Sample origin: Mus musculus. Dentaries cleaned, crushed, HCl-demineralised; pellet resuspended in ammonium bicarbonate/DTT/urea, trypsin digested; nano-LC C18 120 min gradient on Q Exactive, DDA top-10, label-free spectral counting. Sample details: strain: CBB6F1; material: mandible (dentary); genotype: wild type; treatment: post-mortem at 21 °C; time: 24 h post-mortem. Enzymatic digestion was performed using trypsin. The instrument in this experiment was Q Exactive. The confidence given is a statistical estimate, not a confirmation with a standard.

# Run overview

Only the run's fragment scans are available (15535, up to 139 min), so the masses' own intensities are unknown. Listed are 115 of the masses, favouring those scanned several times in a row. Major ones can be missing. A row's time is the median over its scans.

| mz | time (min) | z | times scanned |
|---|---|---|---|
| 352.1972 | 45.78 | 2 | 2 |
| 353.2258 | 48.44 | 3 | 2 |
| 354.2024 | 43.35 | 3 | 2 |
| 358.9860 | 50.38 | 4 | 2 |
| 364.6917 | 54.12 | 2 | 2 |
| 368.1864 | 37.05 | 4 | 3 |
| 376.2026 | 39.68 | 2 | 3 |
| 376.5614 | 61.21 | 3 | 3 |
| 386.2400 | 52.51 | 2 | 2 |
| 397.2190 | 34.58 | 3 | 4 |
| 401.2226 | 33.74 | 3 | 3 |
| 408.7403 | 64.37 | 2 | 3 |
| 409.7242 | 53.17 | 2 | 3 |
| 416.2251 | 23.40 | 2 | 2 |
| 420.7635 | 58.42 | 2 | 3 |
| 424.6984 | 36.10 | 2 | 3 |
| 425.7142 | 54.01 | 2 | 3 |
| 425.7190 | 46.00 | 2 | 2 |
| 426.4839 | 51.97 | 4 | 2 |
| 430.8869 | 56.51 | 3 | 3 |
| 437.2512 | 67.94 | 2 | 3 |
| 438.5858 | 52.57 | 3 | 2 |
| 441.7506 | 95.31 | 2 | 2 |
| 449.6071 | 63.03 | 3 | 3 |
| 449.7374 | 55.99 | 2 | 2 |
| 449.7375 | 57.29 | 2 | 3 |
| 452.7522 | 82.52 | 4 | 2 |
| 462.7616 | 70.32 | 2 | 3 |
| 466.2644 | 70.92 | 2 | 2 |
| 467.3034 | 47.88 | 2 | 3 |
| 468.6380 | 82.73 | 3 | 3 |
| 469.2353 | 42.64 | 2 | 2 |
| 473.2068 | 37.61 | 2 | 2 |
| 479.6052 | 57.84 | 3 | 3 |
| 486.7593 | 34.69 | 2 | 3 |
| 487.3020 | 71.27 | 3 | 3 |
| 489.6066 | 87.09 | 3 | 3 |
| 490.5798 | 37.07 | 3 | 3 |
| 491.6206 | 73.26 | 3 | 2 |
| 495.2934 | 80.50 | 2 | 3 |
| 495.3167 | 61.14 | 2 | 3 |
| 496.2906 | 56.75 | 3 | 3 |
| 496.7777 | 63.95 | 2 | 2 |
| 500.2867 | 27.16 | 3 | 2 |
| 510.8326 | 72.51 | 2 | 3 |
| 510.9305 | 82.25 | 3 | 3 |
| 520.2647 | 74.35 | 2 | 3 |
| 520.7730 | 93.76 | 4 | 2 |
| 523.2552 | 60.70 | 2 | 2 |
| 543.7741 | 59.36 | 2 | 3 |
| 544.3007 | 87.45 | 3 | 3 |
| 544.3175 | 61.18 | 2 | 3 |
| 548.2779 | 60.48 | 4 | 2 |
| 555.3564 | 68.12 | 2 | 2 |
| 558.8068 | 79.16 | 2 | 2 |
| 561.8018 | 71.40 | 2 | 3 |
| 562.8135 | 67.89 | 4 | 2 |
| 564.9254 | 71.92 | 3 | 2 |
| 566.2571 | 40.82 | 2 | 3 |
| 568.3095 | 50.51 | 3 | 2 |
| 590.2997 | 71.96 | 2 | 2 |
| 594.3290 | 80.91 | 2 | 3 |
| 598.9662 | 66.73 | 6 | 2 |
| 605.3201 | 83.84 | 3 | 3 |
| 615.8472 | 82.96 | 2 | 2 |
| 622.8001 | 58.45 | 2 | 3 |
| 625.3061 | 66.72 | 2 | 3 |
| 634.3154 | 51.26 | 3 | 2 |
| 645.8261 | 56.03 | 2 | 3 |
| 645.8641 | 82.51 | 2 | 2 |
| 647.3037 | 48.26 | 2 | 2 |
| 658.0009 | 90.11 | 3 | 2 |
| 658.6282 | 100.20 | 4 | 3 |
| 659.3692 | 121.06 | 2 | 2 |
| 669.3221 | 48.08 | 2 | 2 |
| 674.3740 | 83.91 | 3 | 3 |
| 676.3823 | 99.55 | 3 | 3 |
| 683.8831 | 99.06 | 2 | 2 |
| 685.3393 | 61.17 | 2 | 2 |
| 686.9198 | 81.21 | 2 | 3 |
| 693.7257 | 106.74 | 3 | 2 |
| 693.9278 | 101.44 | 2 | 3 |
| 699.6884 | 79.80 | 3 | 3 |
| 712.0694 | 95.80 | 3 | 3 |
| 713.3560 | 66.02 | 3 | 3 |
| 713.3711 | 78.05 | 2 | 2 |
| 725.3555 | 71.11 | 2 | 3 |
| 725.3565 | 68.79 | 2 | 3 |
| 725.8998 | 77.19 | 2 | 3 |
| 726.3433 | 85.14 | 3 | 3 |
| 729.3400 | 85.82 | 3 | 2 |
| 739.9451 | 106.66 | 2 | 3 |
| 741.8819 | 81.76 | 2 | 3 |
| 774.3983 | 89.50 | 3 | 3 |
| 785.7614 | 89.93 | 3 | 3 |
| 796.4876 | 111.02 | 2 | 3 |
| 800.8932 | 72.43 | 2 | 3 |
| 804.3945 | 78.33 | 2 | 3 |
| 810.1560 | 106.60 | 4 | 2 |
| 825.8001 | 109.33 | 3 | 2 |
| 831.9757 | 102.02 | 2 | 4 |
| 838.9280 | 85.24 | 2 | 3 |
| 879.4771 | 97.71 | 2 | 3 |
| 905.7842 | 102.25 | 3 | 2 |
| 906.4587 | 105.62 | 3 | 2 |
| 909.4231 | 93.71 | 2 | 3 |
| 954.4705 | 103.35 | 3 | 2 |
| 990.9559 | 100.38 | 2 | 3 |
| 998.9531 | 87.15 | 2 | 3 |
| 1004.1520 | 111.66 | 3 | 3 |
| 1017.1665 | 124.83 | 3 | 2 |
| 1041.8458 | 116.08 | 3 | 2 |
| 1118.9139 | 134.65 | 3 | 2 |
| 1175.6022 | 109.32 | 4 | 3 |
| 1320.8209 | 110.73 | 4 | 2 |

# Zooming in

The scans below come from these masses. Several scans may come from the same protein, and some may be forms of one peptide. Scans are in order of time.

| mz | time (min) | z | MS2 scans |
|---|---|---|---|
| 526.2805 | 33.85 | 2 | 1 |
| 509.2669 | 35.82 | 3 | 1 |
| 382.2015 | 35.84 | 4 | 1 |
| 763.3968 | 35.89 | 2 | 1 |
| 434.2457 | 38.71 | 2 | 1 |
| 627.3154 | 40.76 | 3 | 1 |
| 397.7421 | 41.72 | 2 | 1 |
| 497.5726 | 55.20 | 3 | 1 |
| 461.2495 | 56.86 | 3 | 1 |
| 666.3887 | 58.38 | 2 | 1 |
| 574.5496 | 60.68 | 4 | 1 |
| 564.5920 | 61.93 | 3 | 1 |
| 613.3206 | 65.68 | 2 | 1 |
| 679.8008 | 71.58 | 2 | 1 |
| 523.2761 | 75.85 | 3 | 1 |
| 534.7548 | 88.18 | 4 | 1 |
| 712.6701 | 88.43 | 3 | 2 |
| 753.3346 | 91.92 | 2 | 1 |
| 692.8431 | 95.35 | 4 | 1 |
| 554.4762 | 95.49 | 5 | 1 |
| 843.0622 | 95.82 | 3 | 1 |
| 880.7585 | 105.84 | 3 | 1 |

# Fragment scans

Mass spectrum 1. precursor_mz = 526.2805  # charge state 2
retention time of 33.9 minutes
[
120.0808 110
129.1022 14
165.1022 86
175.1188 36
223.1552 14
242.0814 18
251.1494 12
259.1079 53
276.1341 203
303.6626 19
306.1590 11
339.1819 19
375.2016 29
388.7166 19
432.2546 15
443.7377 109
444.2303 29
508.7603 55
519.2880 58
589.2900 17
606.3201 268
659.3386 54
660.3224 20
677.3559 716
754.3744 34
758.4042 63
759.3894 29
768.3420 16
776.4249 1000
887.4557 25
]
Sequence: FQVASSKER, 99%
What each peak is: {"imm. F": 120.0808, "y1": 175.1188, "b2-NH3": 259.1079, "b2": 276.1341, "y5++": 303.6626, "y6++": 339.1819, "b3": 375.2016, "y7++": 388.7166, "y3": 432.2546, "y8-H2O++": 443.7377, "y8-NH3++": 444.2303, "y4": 519.2880, "y5-NH3": 589.2900, "y5": 606.3201, "y6": 677.3559, "y7": 776.4249, "y8-NH3": 887.4557}

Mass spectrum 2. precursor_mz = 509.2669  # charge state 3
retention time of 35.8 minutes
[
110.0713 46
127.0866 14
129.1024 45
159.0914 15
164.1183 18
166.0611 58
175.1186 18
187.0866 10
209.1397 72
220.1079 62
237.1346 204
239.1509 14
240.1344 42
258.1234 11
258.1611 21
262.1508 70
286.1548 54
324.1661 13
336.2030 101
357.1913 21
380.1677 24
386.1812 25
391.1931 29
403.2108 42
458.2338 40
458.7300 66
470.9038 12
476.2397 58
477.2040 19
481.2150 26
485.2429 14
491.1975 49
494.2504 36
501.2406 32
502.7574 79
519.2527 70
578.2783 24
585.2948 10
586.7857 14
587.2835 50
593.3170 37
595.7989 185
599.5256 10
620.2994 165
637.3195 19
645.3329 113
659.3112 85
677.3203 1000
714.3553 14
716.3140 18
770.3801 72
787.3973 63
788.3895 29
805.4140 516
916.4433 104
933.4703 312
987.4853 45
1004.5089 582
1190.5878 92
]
Sequence: VHVWAQKGTQESR, 99%
What each peak is: {"imm. H": 110.0713, "imm. W": 159.0914, "y1": 175.1186, "a2": 209.1397, "b2": 237.1346, "WA internal": 258.1234, "VW-CO internal": 258.1611, "y2": 262.1508, "VW internal": 286.1548, "b3": 336.2030, "VWA internal": 357.1913, "WAQ internal": 386.1812, "y3": 391.1931, "y7++": 403.2108, "y8-H2O++": 458.2338, "y8-NH3++": 458.7300, "y9-NH3++": 494.2504, "y4-H2O": 501.2406, "y9++": 502.7574, "y4": 519.2527, "y10-NH3++": 587.2835, "b5": 593.3170, "y10++": 595.7989, "y5": 620.2994, "y11++": 645.3329, "y6-H2O": 659.3112, "y6": 677.3203, "y7-H2O": 787.3973, "y7-NH3": 788.3895, "y7": 805.4140, "y8-NH3": 916.4433, "y8": 933.4703, "y9-NH3": 987.4853, "y9": 1004.5089, "y10": 1190.5878}

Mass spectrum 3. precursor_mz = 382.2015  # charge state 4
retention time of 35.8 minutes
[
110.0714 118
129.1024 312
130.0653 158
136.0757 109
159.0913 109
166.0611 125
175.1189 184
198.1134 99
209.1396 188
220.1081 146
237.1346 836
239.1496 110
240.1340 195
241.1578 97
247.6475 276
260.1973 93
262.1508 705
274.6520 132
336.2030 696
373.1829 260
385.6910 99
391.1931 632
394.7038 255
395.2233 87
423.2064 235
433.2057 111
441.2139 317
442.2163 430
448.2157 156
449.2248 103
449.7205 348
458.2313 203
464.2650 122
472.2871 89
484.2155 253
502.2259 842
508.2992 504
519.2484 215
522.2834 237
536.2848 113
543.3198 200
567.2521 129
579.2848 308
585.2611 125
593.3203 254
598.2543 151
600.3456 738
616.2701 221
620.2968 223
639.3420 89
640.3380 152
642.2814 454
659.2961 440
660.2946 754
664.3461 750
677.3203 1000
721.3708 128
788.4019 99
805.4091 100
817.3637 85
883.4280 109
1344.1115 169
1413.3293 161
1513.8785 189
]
Same neutral mass as scan 2, in a different charge state and at about the same time. Recurring here: that scan's b5, y1, y2, y3, y4, y5, y6 and y7.
Sequence: VHVWAQKGTQESR, 99%
What each peak is: {"imm. H": 110.0714, "imm. W": 159.0913, "y1": 175.1189, "a2": 209.1396, "b2": 237.1346, "y2": 262.1508, "b3": 336.2030, "y3-H2O": 373.1829, "y3": 391.1931, "y8-H2O++": 458.2313, "y4-NH3": 502.2259, "y4": 519.2484, "b4": 522.2834, "b5": 593.3203, "y5": 620.2968, "y6-NH3": 660.2946, "y6": 677.3203, "b6": 721.3708, "y7": 805.4091}

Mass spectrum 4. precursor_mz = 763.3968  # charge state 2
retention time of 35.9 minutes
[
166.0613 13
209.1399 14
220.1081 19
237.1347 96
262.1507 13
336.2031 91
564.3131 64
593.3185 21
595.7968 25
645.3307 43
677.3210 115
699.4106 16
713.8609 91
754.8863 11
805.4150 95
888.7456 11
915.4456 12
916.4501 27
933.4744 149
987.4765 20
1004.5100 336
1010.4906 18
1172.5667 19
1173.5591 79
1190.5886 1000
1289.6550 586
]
Same neutral mass as scan 2, at another charge and at about the same time. The peaks in common include that scan's y2, y6, y7, y8, y9, y10, y10++ and y11++.
Sequence: VHVWAQKGTQESR, 99%
What each peak is: {"a2": 209.1399, "b2": 237.1347, "y2": 262.1507, "b3": 336.2031, "b5": 593.3185, "y10++": 595.7968, "y11++": 645.3307, "y6": 677.3210, "y12++": 713.8609, "p-NH3++": 754.8863, "y7": 805.4150, "y8-NH3": 916.4501, "y8": 933.4744, "y9-NH3": 987.4765, "y9": 1004.5100, "y10-NH3": 1173.5591, "y10": 1190.5886, "y11": 1289.6550}

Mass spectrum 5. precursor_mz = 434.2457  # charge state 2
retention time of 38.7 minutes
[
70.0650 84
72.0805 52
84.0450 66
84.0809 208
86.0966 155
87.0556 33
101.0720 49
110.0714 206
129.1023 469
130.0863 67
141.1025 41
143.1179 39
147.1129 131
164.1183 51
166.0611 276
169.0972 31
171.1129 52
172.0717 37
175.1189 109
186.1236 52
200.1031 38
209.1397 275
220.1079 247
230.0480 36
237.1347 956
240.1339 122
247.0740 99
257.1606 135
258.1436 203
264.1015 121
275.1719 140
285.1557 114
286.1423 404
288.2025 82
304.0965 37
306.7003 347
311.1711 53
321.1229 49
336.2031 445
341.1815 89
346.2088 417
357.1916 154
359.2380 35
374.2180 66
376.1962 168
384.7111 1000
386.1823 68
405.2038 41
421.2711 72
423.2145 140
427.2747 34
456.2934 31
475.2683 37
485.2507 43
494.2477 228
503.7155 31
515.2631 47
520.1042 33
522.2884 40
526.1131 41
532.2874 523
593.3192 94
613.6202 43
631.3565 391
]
Compared with scan 3, the neutral mass is about 658.30 Da lighter. Recurring here: scan 3's b2, b3 and b5. Moved by the same mass: scan 3's y7 to 147.1129 (y1 here).
Sequence: VHVWAQK, 99%
What each peak is: {"imm. V": 72.0805, "imm. Q-NH3": 84.0450, "imm. K-NH3": 84.0809, "imm. Q": 101.0720, "imm. H": 110.0714, "y1-H2O": 129.1023, "y1-NH3": 130.0863, "y1": 147.1129, "AQ internal": 200.1031, "a2": 209.1397, "b2": 237.1347, "y2-H2O": 257.1606, "y2-NH3": 258.1436, "y2": 275.1719, "b3": 336.2031, "y3": 346.2088, "VWA internal": 357.1916, "y6-NH3++": 376.1962, "y6++": 384.7111, "WAQ internal": 386.1823, "HVW internal": 423.2145, "VWAQ internal": 485.2507, "HVWA internal": 494.2477, "y4-NH3": 515.2631, "y4": 532.2874, "b5": 593.3192, "y5": 631.3565}

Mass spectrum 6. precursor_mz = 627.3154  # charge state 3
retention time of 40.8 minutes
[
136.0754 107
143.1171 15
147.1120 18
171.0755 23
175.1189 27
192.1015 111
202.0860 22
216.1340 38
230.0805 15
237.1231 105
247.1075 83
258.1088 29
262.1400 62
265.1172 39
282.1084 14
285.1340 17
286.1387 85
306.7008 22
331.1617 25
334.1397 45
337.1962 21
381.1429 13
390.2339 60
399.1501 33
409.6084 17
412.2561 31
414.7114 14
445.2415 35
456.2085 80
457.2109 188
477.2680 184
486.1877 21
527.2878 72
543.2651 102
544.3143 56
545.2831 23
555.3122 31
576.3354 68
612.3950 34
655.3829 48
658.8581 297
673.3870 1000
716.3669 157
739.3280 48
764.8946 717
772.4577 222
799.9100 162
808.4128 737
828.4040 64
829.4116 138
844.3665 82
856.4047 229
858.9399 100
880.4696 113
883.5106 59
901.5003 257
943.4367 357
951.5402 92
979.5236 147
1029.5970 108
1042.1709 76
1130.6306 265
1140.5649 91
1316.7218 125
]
Sequence: YTSPDGETKEVPVSKDK, 99%
What each peak is: {"imm. Y": 136.0754, "y1": 147.1120, "SK internal": 216.1340, "a2": 237.1231, "b2-H2O": 247.1075, "y2": 262.1400, "b2": 265.1172, "TSP internal": 286.1387, "SKD internal": 331.1617, "b3-H2O": 334.1397, "y6++": 337.1962, "y3": 390.2339, "PDGE internal": 399.1501, "PVSK internal": 412.2561, "y4": 477.2680, "y5": 576.3354, "y6-H2O": 655.3829, "y12++": 658.8581, "y6": 673.3870, "y13++": 716.3669, "y14++": 764.8946, "y7": 772.4577, "y15-NH3++": 799.9100, "y15++": 808.4128, "y16++": 858.9399, "y8": 901.5003, "y9": 1029.5970, "y10": 1130.6306, "y12": 1316.7218}

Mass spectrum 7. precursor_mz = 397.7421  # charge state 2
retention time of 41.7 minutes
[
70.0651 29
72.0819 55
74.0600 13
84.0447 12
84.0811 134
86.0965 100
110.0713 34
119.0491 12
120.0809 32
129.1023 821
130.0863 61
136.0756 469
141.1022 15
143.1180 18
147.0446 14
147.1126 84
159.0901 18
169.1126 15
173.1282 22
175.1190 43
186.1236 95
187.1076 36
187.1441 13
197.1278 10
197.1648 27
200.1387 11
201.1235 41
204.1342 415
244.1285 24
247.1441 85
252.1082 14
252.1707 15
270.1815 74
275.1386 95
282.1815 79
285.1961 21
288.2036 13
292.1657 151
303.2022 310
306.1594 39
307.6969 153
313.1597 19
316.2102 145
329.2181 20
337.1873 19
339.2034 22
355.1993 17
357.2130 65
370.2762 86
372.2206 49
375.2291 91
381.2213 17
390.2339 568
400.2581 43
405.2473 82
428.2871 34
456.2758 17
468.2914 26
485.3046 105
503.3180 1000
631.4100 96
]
Sequence: YKLSVGK, 99%
What each peak is: {"imm. V": 72.0819, "imm. K-NH3": 84.0811, "imm. L/I": 86.0965, "y1-H2O": 129.1023, "y1-NH3": 130.0863, "imm. Y": 136.0756, "y1": 147.1126, "LS-CO internal": 173.1282, "y2-H2O": 186.1236, "y2-NH3": 187.1076, "LS internal": 201.1235, "y2": 204.1342, "SVG internal": 244.1285, "b2-NH3": 275.1386, "b2": 292.1657, "y3": 303.2022, "y6-NH3++": 307.6969, "y6++": 316.2102, "KLS internal": 329.2181, "LSVG internal": 357.2130, "y4-H2O": 372.2206, "y4": 390.2339, "b3": 405.2473, "KLSV internal": 428.2871, "y5-H2O": 485.3046, "y5": 503.3180, "y6": 631.4100}

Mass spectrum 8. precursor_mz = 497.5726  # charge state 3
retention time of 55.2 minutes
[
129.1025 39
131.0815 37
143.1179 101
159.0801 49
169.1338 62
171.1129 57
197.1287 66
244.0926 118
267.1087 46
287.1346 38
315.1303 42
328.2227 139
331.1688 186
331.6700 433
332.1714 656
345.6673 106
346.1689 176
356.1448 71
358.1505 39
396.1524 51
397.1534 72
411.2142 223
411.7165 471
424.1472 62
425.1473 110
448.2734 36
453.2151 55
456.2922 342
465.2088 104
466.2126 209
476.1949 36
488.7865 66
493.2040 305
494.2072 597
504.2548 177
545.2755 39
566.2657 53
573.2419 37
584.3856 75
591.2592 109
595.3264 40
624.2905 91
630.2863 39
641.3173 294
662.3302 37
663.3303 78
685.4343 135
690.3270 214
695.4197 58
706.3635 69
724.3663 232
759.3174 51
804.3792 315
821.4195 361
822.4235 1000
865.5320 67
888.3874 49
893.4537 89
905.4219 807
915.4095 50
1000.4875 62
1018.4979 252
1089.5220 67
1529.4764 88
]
Sequence: GTAGDALTYHNGWK, 99%
What each peak is: {"y1-H2O": 129.1025, "a2": 131.0815, "AGD internal": 244.0926, "b4": 287.1346, "AGDA internal": 315.1303, "NGW internal": 358.1505, "y7++": 453.2151, "y4": 504.2548, "y9++": 545.2755, "y5-NH3": 624.2905, "y5": 641.3173, "y6": 804.3792, "y7-NH3": 888.3874, "y7": 905.4219, "y8-H2O": 1000.4875, "y8": 1018.4979}

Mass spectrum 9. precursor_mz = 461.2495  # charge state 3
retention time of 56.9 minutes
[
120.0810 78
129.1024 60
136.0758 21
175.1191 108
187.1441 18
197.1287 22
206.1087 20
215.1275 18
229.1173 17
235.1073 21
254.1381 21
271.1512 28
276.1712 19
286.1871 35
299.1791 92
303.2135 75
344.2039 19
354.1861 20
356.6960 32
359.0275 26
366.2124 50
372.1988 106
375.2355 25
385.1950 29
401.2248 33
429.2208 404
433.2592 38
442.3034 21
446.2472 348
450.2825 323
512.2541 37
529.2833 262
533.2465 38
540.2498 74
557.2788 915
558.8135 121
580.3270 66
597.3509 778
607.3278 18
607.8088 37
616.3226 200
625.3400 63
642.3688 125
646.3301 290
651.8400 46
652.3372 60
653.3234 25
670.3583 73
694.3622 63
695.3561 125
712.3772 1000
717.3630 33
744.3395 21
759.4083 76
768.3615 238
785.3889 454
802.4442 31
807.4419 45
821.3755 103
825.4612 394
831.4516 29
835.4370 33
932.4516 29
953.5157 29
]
Sequence: RNTGQLDFFKR, 99%
What each peak is: {"imm. F": 120.0810, "y1": 175.1191, "b4-H2O++": 206.1087, "LD internal": 229.1173, "b2": 271.1512, "FK internal": 276.1712, "y2-NH3": 286.1871, "y4++": 299.1791, "y2": 303.2135, "a3": 344.2039, "b3-H2O": 354.1861, "y5++": 356.6960, "b3": 372.1988, "a4": 401.2248, "b4": 429.2208, "y3-NH3": 433.2592, "y3": 450.2825, "a5": 529.2833, "b5-NH3": 540.2498, "b5": 557.2788, "y4-NH3": 580.3270, "y4": 597.3509, "a6": 642.3688, "b6": 670.3583, "y5-H2O": 694.3622, "y5-NH3": 695.3561, "y5": 712.3772, "b7-NH3": 768.3615, "b7": 785.3889, "y6": 825.4612, "b8": 932.4516, "y7": 953.5157}

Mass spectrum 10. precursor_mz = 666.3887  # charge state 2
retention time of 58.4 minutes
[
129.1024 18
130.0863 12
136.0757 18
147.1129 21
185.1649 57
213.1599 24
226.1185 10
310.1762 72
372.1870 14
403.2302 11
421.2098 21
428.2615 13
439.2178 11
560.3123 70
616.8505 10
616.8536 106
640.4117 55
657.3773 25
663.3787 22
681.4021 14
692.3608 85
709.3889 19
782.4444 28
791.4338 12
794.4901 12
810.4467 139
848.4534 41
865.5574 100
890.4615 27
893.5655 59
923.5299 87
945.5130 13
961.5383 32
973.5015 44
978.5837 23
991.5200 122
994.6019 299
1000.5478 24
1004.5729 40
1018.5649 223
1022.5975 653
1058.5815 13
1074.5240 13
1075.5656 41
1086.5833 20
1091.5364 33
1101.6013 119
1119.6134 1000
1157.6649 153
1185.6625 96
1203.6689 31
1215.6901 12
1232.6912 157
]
Sequence: VLTGLRPGVEYK, 99%
What each peak is: {"y1-H2O": 129.1024, "y1-NH3": 130.0863, "imm. Y": 136.0757, "y1": 147.1129, "a2": 185.1649, "b2": 213.1599, "y2": 310.1762, "y3-H2O": 421.2098, "TGLR internal": 428.2615, "y3": 439.2178, "y10++": 560.3123, "y11++": 616.8536, "b6": 640.4117, "p-H2O++": 657.3773, "y6": 692.3608, "b8": 794.4901, "y7": 848.4534, "a9": 865.5574, "b9": 893.5655, "y8": 961.5383, "a10": 994.6019, "y9-H2O": 1000.5478, "y9": 1018.5649, "b10": 1022.5975, "y10-H2O": 1101.6013, "y10": 1119.6134, "a11": 1157.6649, "b11": 1185.6625, "y11": 1232.6912}

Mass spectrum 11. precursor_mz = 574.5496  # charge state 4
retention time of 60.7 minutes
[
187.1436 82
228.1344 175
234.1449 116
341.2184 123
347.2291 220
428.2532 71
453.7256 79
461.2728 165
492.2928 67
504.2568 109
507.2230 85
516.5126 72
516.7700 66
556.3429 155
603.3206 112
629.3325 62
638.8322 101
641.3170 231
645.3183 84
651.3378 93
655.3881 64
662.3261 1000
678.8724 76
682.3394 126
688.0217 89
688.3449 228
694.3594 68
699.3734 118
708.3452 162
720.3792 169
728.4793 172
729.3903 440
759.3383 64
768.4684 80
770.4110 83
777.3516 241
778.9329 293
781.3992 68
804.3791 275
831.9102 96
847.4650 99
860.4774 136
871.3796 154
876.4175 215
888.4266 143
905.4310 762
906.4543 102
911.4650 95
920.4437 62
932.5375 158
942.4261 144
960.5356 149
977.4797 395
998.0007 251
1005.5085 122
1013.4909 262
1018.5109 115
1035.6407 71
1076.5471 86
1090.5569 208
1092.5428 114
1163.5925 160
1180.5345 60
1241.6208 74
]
Sequence: LSVGKYRGTAGDALTYHNGWK isolated at M+1, 90%
What each peak is: {"y4": 504.2568, "b12++": 603.3206, "b13++": 638.8322, "y5": 641.3170, "y13-H2O++": 708.3452, "y6": 804.3791, "y7": 905.4310, "y18++": 998.0007, "y8": 1018.5109}

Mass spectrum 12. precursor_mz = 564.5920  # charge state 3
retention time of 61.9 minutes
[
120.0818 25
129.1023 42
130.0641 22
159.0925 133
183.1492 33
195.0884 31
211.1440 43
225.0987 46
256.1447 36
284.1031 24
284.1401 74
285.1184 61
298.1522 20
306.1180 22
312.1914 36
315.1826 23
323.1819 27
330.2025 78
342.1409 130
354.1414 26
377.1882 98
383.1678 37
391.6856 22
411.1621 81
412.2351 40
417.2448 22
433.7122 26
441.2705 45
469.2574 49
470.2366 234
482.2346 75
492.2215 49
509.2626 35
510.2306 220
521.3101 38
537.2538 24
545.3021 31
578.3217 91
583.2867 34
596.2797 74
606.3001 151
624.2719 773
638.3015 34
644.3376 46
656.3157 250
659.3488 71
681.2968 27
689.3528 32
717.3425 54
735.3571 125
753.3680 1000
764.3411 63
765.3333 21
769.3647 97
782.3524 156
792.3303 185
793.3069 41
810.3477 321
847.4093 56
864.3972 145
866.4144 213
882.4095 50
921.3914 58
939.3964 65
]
Sequence: HSEGVNWEPWKGHE, 99%
What each peak is: {"imm. W": 159.0925, "GH internal": 195.0884, "b2": 225.0987, "PW-CO internal": 256.1447, "PW internal": 284.1401, "y2": 285.1184, "WK internal": 315.1826, "KGH internal": 323.1819, "y3": 342.1409, "b3": 354.1414, "y6++": 377.1882, "a4": 383.1678, "b4": 411.1621, "PWK internal": 412.2351, "PWKG internal": 469.2574, "y4": 470.2366, "a5": 482.2346, "b5-H2O": 492.2215, "WKGH internal": 509.2626, "b5": 510.2306, "a6": 596.2797, "b6": 624.2719, "y5-H2O": 638.3015, "y5": 656.3157, "y6-H2O": 735.3571, "y6": 753.3680, "b13-NH3++": 764.3411, "b7": 810.3477, "y7-H2O": 864.3972, "y7": 882.4095, "b8-H2O": 921.3914, "b8": 939.3964}

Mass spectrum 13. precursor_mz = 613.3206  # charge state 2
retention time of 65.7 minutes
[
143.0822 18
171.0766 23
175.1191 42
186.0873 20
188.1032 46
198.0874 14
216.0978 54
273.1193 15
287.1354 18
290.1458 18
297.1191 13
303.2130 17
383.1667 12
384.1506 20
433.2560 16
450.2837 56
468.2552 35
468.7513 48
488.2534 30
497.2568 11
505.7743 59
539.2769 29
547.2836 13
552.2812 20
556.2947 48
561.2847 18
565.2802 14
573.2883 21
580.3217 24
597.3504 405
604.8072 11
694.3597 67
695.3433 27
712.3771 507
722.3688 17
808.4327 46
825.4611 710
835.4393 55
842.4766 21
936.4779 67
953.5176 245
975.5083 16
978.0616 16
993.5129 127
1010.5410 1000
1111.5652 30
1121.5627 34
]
Relative to scan 9, the neutral mass is about 156.10 Da lighter. Shared peaks include scan 9's y1, y2, y3, y4, y5, y6 and y7. Shifted by that mass: scan 9's b3 to 216.0978 (b2 here), b4 to 273.1193 (b3 here).
Sequence: NTGQLDFFKR, 99%
What each peak is: {"y1": 175.1191, "GQ internal": 186.0873, "a2": 188.1032, "b2-H2O": 198.0874, "b2": 216.0978, "b3": 273.1193, "TGQ internal": 287.1354, "y2": 303.2130, "b4-H2O": 383.1667, "b4-NH3": 384.1506, "y3-NH3": 433.2560, "y3": 450.2837, "y7-H2O++": 468.2552, "y7-NH3++": 468.7513, "y8-NH3++": 497.2568, "y8++": 505.7743, "y9++": 556.2947, "y4-NH3": 580.3217, "y4": 597.3504, "p-NH3++": 604.8072, "y5-H2O": 694.3597, "y5": 712.3771, "y6-NH3": 808.4327, "y6": 825.4611, "y7": 953.5176, "y8-NH3": 993.5129, "y8": 1010.5410}

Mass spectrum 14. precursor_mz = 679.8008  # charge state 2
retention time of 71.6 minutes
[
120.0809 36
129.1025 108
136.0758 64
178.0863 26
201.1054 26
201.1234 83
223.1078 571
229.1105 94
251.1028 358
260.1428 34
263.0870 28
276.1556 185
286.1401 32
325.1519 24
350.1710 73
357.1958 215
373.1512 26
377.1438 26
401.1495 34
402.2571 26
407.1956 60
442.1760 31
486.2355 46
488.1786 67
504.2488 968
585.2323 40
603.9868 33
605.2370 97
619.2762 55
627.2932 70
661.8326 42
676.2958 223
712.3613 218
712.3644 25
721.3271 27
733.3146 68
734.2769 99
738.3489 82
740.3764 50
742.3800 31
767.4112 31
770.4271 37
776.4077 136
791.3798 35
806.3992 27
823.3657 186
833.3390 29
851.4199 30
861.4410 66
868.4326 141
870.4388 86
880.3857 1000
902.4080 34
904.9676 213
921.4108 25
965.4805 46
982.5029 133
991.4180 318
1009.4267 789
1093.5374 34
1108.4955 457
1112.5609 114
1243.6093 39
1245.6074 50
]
Sequence: SYVEGFGDPMKE, 99%
What each peak is: {"imm. F": 120.0809, "imm. Y": 136.0758, "a2": 223.1078, "b2": 251.1028, "MK internal": 260.1428, "y2": 276.1556, "VEG internal": 286.1401, "b3": 350.1710, "PMK internal": 357.1958, "GFGD internal": 377.1438, "GDPM internal": 401.1495, "y3": 407.1956, "y4-H2O": 486.2355, "y4": 504.2488, "y5": 619.2762, "y6": 676.2958, "y7": 823.3657, "y8": 880.3857, "y9-H2O": 991.4180, "y9": 1009.4267, "y10": 1108.4955}

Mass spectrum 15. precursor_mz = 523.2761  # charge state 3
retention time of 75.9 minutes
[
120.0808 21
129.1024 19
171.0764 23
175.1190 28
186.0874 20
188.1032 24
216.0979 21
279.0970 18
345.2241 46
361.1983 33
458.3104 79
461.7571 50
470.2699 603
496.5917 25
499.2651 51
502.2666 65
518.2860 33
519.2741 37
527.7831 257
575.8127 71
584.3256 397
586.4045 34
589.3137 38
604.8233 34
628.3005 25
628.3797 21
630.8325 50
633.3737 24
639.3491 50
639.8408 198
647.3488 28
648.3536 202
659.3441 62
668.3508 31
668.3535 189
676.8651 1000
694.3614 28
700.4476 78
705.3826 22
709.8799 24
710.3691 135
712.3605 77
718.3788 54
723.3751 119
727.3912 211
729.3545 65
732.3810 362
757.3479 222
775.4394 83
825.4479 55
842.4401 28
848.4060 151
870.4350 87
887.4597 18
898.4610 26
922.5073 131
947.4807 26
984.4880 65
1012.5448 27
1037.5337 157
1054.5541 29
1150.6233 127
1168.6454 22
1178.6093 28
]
Against scan 13, this peptide measures about 342.18 Da heavier. Recurring here: scan 13's b2 and y1. Shifted by that mass, divided by the ion's charge: scan 13's y5 to 1054.5541 (y7 here), y8++ to 676.8651 (y10++ here), y9++ to 727.3912 (y11++ here).
Sequence: NTGQLDFFKRWR, 99%
What each peak is: {"imm. F": 120.0808, "y1": 175.1190, "GQ internal": 186.0874, "a2": 188.1032, "b2": 216.0979, "y2": 361.1983, "y6-NH3++": 461.7571, "y6++": 470.2699, "y7-NH3++": 519.2741, "y7++": 527.7831, "y8-NH3++": 575.8127, "y8++": 584.3256, "y9-H2O++": 639.3491, "y9-NH3++": 639.8408, "y9++": 648.3536, "y10-NH3++": 668.3508, "y10++": 676.8651, "y11-H2O++": 718.3788, "y11++": 727.3912, "y5-NH3": 775.4394, "y6-NH3": 922.5073, "y7-NH3": 1037.5337, "y7": 1054.5541, "y8-NH3": 1150.6233}

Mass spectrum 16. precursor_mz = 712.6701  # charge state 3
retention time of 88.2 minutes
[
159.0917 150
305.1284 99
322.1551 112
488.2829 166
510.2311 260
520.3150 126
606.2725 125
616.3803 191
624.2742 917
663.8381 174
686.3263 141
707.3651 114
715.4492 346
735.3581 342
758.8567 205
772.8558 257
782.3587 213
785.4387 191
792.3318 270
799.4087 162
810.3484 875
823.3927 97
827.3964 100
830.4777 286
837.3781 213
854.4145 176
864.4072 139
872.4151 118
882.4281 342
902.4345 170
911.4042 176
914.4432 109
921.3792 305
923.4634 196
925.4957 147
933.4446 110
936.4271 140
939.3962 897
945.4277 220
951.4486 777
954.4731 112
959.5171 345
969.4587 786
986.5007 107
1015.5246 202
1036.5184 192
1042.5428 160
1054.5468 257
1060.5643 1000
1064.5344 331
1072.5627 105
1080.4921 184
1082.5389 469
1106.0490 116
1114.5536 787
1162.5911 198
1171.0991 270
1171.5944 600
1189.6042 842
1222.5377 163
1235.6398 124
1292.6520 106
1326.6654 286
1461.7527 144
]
Relative to scan 12, the neutral mass is about 444.23 Da heavier. The peaks in common include that scan's b5, b6, b7 and b8.
Sequence: HSEGVNWEPWKGHEFSIP, 85%
What each peak is: {"imm. W": 159.0917, "b5": 510.2311, "b6": 624.2742, "PWKGHE internal": 735.3581, "b13++": 772.8558, "a7": 782.3587, "b7": 810.3484, "b14++": 837.3781, "y14-H2O++": 854.4145, "a8": 911.4042, "b8-H2O": 921.3792, "b8": 939.3962, "b16-H2O++": 945.4277, "y9-H2O": 1082.5389, "b10": 1222.5377}

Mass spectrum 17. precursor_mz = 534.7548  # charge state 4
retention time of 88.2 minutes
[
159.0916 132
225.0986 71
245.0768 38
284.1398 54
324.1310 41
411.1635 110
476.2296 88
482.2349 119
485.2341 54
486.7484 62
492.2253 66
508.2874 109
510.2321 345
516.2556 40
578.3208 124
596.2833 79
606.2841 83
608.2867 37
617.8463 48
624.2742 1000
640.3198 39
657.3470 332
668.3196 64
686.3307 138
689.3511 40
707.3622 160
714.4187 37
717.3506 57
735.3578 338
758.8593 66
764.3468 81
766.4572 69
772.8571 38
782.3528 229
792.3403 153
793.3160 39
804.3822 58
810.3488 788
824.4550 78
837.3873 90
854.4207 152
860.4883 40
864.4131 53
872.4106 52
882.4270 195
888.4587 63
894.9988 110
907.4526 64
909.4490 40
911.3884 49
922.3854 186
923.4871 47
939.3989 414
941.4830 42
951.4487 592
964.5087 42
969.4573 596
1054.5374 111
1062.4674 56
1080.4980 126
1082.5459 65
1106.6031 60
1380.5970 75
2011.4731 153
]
The same neutral mass as scan 16, in a different charge state and at about the same time. Recurring here: that scan's b5, b6, b7, b8 and b13++.
Sequence: HSEGVNWEPWKGHEFSIP, 90%
What each peak is: {"imm. W": 159.0916, "b2": 225.0986, "PW internal": 284.1398, "GHE internal": 324.1310, "b4": 411.1635, "a5": 482.2349, "b5-H2O": 492.2253, "b5": 510.2321, "a6": 596.2833, "b6": 624.2742, "PWKGHE internal": 735.3578, "b13-NH3++": 764.3468, "b13++": 772.8571, "b7-H2O": 792.3403, "b7": 810.3488, "y14-H2O++": 854.4207, "b8": 939.3989, "y9-H2O": 1082.5459}

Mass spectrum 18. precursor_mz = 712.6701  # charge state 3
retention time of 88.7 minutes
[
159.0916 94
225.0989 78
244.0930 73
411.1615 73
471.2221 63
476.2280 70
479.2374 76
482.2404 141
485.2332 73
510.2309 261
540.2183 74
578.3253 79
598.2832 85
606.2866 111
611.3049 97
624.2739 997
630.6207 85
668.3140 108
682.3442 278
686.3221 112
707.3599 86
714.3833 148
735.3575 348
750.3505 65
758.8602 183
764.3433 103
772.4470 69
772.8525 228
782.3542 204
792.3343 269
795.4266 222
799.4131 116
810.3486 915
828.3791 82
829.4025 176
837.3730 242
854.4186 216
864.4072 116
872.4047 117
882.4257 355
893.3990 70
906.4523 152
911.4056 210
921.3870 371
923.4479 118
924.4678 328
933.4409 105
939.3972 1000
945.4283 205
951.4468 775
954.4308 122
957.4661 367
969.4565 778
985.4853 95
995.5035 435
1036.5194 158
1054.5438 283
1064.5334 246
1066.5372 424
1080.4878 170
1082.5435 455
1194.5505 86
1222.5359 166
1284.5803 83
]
Same precursor as scan 16. Shared peaks include scan 16's b5, b6, b7, b8, b10, b13++ and b14++.
Sequence: HSEGVNWEPWKGHEFSIP, 99%
What each peak is: {"imm. W": 159.0916, "b2": 225.0989, "b4": 411.1615, "b5": 510.2309, "b6": 624.2739, "PWKGHE internal": 735.3575, "b13-NH3++": 764.3433, "b13++": 772.8525, "a7": 782.3542, "b7-H2O": 792.3343, "b7": 810.3486, "b14-H2O++": 828.3791, "b14++": 837.3730, "y14-H2O++": 854.4186, "a8": 911.4056, "b8-H2O": 921.3870, "b8": 939.3972, "b16-H2O++": 945.4283, "b16++": 954.4308, "y9-H2O": 1082.5435, "b10": 1222.5359}

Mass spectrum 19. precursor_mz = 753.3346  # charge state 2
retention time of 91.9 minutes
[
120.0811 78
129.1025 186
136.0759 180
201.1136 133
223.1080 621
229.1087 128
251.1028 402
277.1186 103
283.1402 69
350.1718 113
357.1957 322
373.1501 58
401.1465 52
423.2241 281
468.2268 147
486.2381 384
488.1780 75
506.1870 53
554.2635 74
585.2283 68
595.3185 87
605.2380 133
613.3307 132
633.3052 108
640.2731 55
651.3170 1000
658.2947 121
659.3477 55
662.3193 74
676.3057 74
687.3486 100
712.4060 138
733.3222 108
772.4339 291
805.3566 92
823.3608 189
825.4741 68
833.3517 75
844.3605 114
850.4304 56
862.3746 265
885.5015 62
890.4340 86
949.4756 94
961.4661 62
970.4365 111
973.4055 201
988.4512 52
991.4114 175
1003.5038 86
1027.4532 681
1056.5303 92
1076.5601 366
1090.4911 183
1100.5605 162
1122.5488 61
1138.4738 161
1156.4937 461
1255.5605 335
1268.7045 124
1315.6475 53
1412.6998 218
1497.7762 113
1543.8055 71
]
Relative to scan 14, this peptide measures about 147.07 Da heavier. The peaks in common include scan 14's b2 and b3. Moved by the same mass: that scan's y2 to 423.2241 (y3 here), y3 to 554.2635 (y4 here), y4 to 651.3170 (y5 here), y6 to 823.3608 (y7 here), y7 to 970.4365 (y8 here).
Sequence: SYVEGFGDPMKEF, 99%
What each peak is: {"imm. F": 120.0811, "imm. Y": 136.0759, "a2": 223.1080, "b2": 251.1028, "y2-H2O": 277.1186, "b3": 350.1718, "PMK internal": 357.1957, "GDPM internal": 401.1465, "y3": 423.2241, "PMKE internal": 486.2381, "y4": 554.2635, "y5-H2O": 633.3052, "y5": 651.3170, "y7-H2O": 805.3566, "y7": 823.3608, "y8": 970.4365, "y9": 1027.4532, "y10-H2O": 1138.4738, "y10": 1156.4937, "y11": 1255.5605}

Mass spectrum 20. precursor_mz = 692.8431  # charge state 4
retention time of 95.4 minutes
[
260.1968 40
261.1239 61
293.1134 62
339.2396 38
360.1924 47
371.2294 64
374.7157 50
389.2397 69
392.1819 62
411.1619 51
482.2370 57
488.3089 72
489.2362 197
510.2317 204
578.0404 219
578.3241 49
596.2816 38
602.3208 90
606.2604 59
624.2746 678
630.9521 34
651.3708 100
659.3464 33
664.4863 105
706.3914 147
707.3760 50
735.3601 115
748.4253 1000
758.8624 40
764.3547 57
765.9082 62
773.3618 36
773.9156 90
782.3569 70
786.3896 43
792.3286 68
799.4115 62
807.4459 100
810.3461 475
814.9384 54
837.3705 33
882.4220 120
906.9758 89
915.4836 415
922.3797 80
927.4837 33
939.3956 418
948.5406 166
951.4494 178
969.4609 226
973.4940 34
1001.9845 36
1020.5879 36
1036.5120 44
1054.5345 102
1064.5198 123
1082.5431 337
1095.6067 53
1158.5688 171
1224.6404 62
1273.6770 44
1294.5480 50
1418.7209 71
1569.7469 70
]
Relative to scan 17, this peptide measures about 632.35 Da heavier. The peaks in common include scan 17's b4, b5, b6, b7 and b8.
Sequence: HSEGVNWEPWKGHEFSIPYVELK, 99%
What each peak is: {"y2": 260.1968, "PY internal": 261.1239, "PYV internal": 360.1924, "y3-H2O": 371.2294, "y6++": 374.7157, "y3": 389.2397, "YVE internal": 392.1819, "b4": 411.1619, "a5": 482.2370, "y4": 488.3089, "PYVE internal": 489.2362, "b5": 510.2317, "a6": 596.2816, "PYVEL internal": 602.3208, "b6-H2O": 606.2604, "b6": 624.2746, "y5": 651.3708, "PWKGHE internal": 735.3601, "y6": 748.4253, "y13++": 773.9156, "a7": 782.3569, "b7": 810.3461, "b14++": 837.3705, "y15-NH3++": 906.9758, "y15++": 915.4836, "b8": 939.3956, "y8": 948.5406, "y17-NH3++": 1064.5198, "y9": 1095.6067, "y10": 1224.6404, "y12": 1418.7209}

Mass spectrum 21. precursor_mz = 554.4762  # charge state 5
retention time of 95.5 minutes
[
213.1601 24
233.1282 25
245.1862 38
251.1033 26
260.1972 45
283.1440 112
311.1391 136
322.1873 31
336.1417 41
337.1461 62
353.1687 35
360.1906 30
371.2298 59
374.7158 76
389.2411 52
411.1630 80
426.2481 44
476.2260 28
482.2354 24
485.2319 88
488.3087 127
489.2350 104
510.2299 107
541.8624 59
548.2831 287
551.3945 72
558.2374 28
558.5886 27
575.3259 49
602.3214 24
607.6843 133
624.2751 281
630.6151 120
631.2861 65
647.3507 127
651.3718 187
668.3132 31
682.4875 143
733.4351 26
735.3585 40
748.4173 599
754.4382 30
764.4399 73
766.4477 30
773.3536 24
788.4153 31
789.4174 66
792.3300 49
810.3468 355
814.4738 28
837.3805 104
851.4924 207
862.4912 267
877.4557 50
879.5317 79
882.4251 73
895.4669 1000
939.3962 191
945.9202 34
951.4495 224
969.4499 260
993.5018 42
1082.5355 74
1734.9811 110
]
The same neutral mass as scan 20, in a different charge state and at about the same time. The peaks in common include that scan's b7, b8, b14++, y2, y3, y4, y5 and y6++.
Sequence: HSEGVNWEPWKGHEFSIPYVELK, 99%
What each peak is: {"y2": 260.1972, "PYV internal": 360.1906, "y3-H2O": 371.2298, "y6++": 374.7158, "y3": 389.2411, "b4": 411.1630, "a5": 482.2354, "y4": 488.3087, "PYVE internal": 489.2350, "b5": 510.2299, "b14+++": 558.5886, "PYVEL internal": 602.3214, "b6": 624.2751, "y5": 651.3718, "PWKGHE internal": 735.3585, "b7": 810.3468, "b14++": 837.3805, "b8": 939.3962, "b16-NH3++": 945.9202}

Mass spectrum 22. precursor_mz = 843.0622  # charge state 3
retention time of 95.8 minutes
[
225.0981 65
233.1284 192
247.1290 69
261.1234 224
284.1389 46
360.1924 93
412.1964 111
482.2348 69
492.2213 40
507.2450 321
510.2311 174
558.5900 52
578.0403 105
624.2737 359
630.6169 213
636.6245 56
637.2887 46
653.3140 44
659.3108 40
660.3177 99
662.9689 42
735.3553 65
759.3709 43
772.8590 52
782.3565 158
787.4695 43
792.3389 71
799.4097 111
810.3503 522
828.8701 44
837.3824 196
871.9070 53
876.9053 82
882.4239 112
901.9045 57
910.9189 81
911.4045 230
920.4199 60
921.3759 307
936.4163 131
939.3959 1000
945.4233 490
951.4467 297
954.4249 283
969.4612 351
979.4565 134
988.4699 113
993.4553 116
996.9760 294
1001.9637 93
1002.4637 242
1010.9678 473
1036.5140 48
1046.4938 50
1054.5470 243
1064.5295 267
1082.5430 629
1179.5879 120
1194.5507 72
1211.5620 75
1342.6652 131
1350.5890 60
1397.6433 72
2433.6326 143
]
Against scan 20, this peptide measures about 241.18 Da lighter. Recurring here: scan 20's b5, b6, b7, b8 and b14++. Moved by the same mass: scan 20's y4 to 247.1290 (y2 here), y6 to 507.2450 (y4 here).
Sequence: HSEGVNWEPWKGHEFSIPYVE, 99%
What each peak is: {"b2": 225.0981, "PY-CO internal": 233.1284, "y2": 247.1290, "PY internal": 261.1234, "PW internal": 284.1389, "PYV internal": 360.1924, "a5": 482.2348, "b5-H2O": 492.2213, "y4": 507.2450, "b5": 510.2311, "b6": 624.2737, "PWKGHE internal": 735.3553, "b13++": 772.8590, "a7": 782.3565, "b7-H2O": 792.3389, "b7": 810.3503, "b14-NH3++": 828.8701, "b14++": 837.3824, "b15-H2O++": 901.9045, "b15++": 910.9189, "a8": 911.4045, "b8": 939.3959, "b16-H2O++": 945.4233, "b16++": 954.4249, "b17-H2O++": 1001.9637, "b17-NH3++": 1002.4637, "b17++": 1010.9678}

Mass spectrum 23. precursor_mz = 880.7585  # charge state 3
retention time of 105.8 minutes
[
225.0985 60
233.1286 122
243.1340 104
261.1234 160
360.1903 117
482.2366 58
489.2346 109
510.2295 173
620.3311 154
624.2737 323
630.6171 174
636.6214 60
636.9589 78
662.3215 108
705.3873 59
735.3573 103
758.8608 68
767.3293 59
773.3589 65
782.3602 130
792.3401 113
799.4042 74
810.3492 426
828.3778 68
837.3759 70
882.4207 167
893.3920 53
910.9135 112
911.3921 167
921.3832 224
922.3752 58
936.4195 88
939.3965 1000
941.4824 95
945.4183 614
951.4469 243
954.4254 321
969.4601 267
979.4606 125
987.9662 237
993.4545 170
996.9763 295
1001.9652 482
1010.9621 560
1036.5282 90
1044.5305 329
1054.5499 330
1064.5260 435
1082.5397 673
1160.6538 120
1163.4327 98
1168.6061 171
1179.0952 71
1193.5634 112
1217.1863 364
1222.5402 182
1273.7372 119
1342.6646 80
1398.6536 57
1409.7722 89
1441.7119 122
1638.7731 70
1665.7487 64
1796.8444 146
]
Against scan 22, this peptide measures about 113.09 Da heavier. Recurring here: that scan's b5, b6, b7, b8, b14++, b15++, b16++ and b17++. Moved by the same mass: that scan's y4 to 620.3311 (y5 here).
Sequence: HSEGVNWEPWKGHEFSIPYVEL, 90%
What each peak is: {"b2": 225.0985, "PY-CO internal": 233.1286, "y2-H2O": 243.1340, "PY internal": 261.1234, "PYV internal": 360.1903, "a5": 482.2366, "PYVE internal": 489.2346, "b5": 510.2295, "y5": 620.3311, "b6": 624.2737, "PWKGHE internal": 735.3573, "a7": 782.3602, "b7-H2O": 792.3401, "b7": 810.3492, "b14-H2O++": 828.3778, "b14++": 837.3759, "b15++": 910.9135, "b8-H2O": 921.3832, "b8-NH3": 922.3752, "b8": 939.3965, "b16-H2O++": 945.4183, "b16++": 954.4254, "b17-H2O++": 1001.9652, "b17++": 1010.9621, "b10": 1222.5402}

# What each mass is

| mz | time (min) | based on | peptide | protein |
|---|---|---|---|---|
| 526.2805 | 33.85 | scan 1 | FQVASSKER | Tnn |
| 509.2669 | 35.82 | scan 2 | VHVWAQKGTQESR | Tnn |
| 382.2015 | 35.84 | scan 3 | VHVWAQKGTQESR | Tnn |
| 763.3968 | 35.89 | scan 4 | VHVWAQKGTQESR | Tnn |
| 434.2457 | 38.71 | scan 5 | VHVWAQK | Tnn |
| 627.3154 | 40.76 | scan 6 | YTSPDGETKEVPVSKDK | Tnn |
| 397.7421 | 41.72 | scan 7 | YKLSVGK | Tnn |
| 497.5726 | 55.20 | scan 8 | GTAGDALTYHNGWK | Tnn |
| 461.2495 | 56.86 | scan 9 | RNTGQLDFFKR | Tnn |
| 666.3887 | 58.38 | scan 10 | VLTGLRPGVEYK | Tnn |
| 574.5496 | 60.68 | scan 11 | LSVGKYRGTAGDALTYHNGWK isolated at M+1 | Tnn |
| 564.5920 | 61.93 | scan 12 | HSEGVNWEPWKGHE | Tnn |
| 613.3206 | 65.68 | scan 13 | NTGQLDFFKR | Tnn |
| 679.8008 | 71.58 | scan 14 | SYVEGFGDPMKE | Tnn |
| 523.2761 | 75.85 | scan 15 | NTGQLDFFKRWR | Tnn |
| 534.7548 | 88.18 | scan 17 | HSEGVNWEPWKGHEFSIP | Tnn |
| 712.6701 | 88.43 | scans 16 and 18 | HSEGVNWEPWKGHEFSIP | Tnn |
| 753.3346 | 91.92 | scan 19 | SYVEGFGDPMKEF | Tnn |
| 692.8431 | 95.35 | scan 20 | HSEGVNWEPWKGHEFSIPYVELK | Tnn |
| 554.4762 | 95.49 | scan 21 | HSEGVNWEPWKGHEFSIPYVELK | Tnn |
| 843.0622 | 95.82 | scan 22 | HSEGVNWEPWKGHEFSIPYVE | Tnn |
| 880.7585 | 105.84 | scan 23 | HSEGVNWEPWKGHEFSIPYVEL | Tnn |

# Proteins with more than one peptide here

- Scans 1, 2, 3, 4, 5, 6, 7, 8, 9, 10, 11, 12, 13, 14, 15, 16, 17, 18, 19, 20, 21, 22 and 23: 18 peptides of Tenascin-N (Tnn, Q80Z71). These scans cover residues 673-697, 741-757, 1377-1402, 1440-1471 and 1513-1535 of its 1560 residues.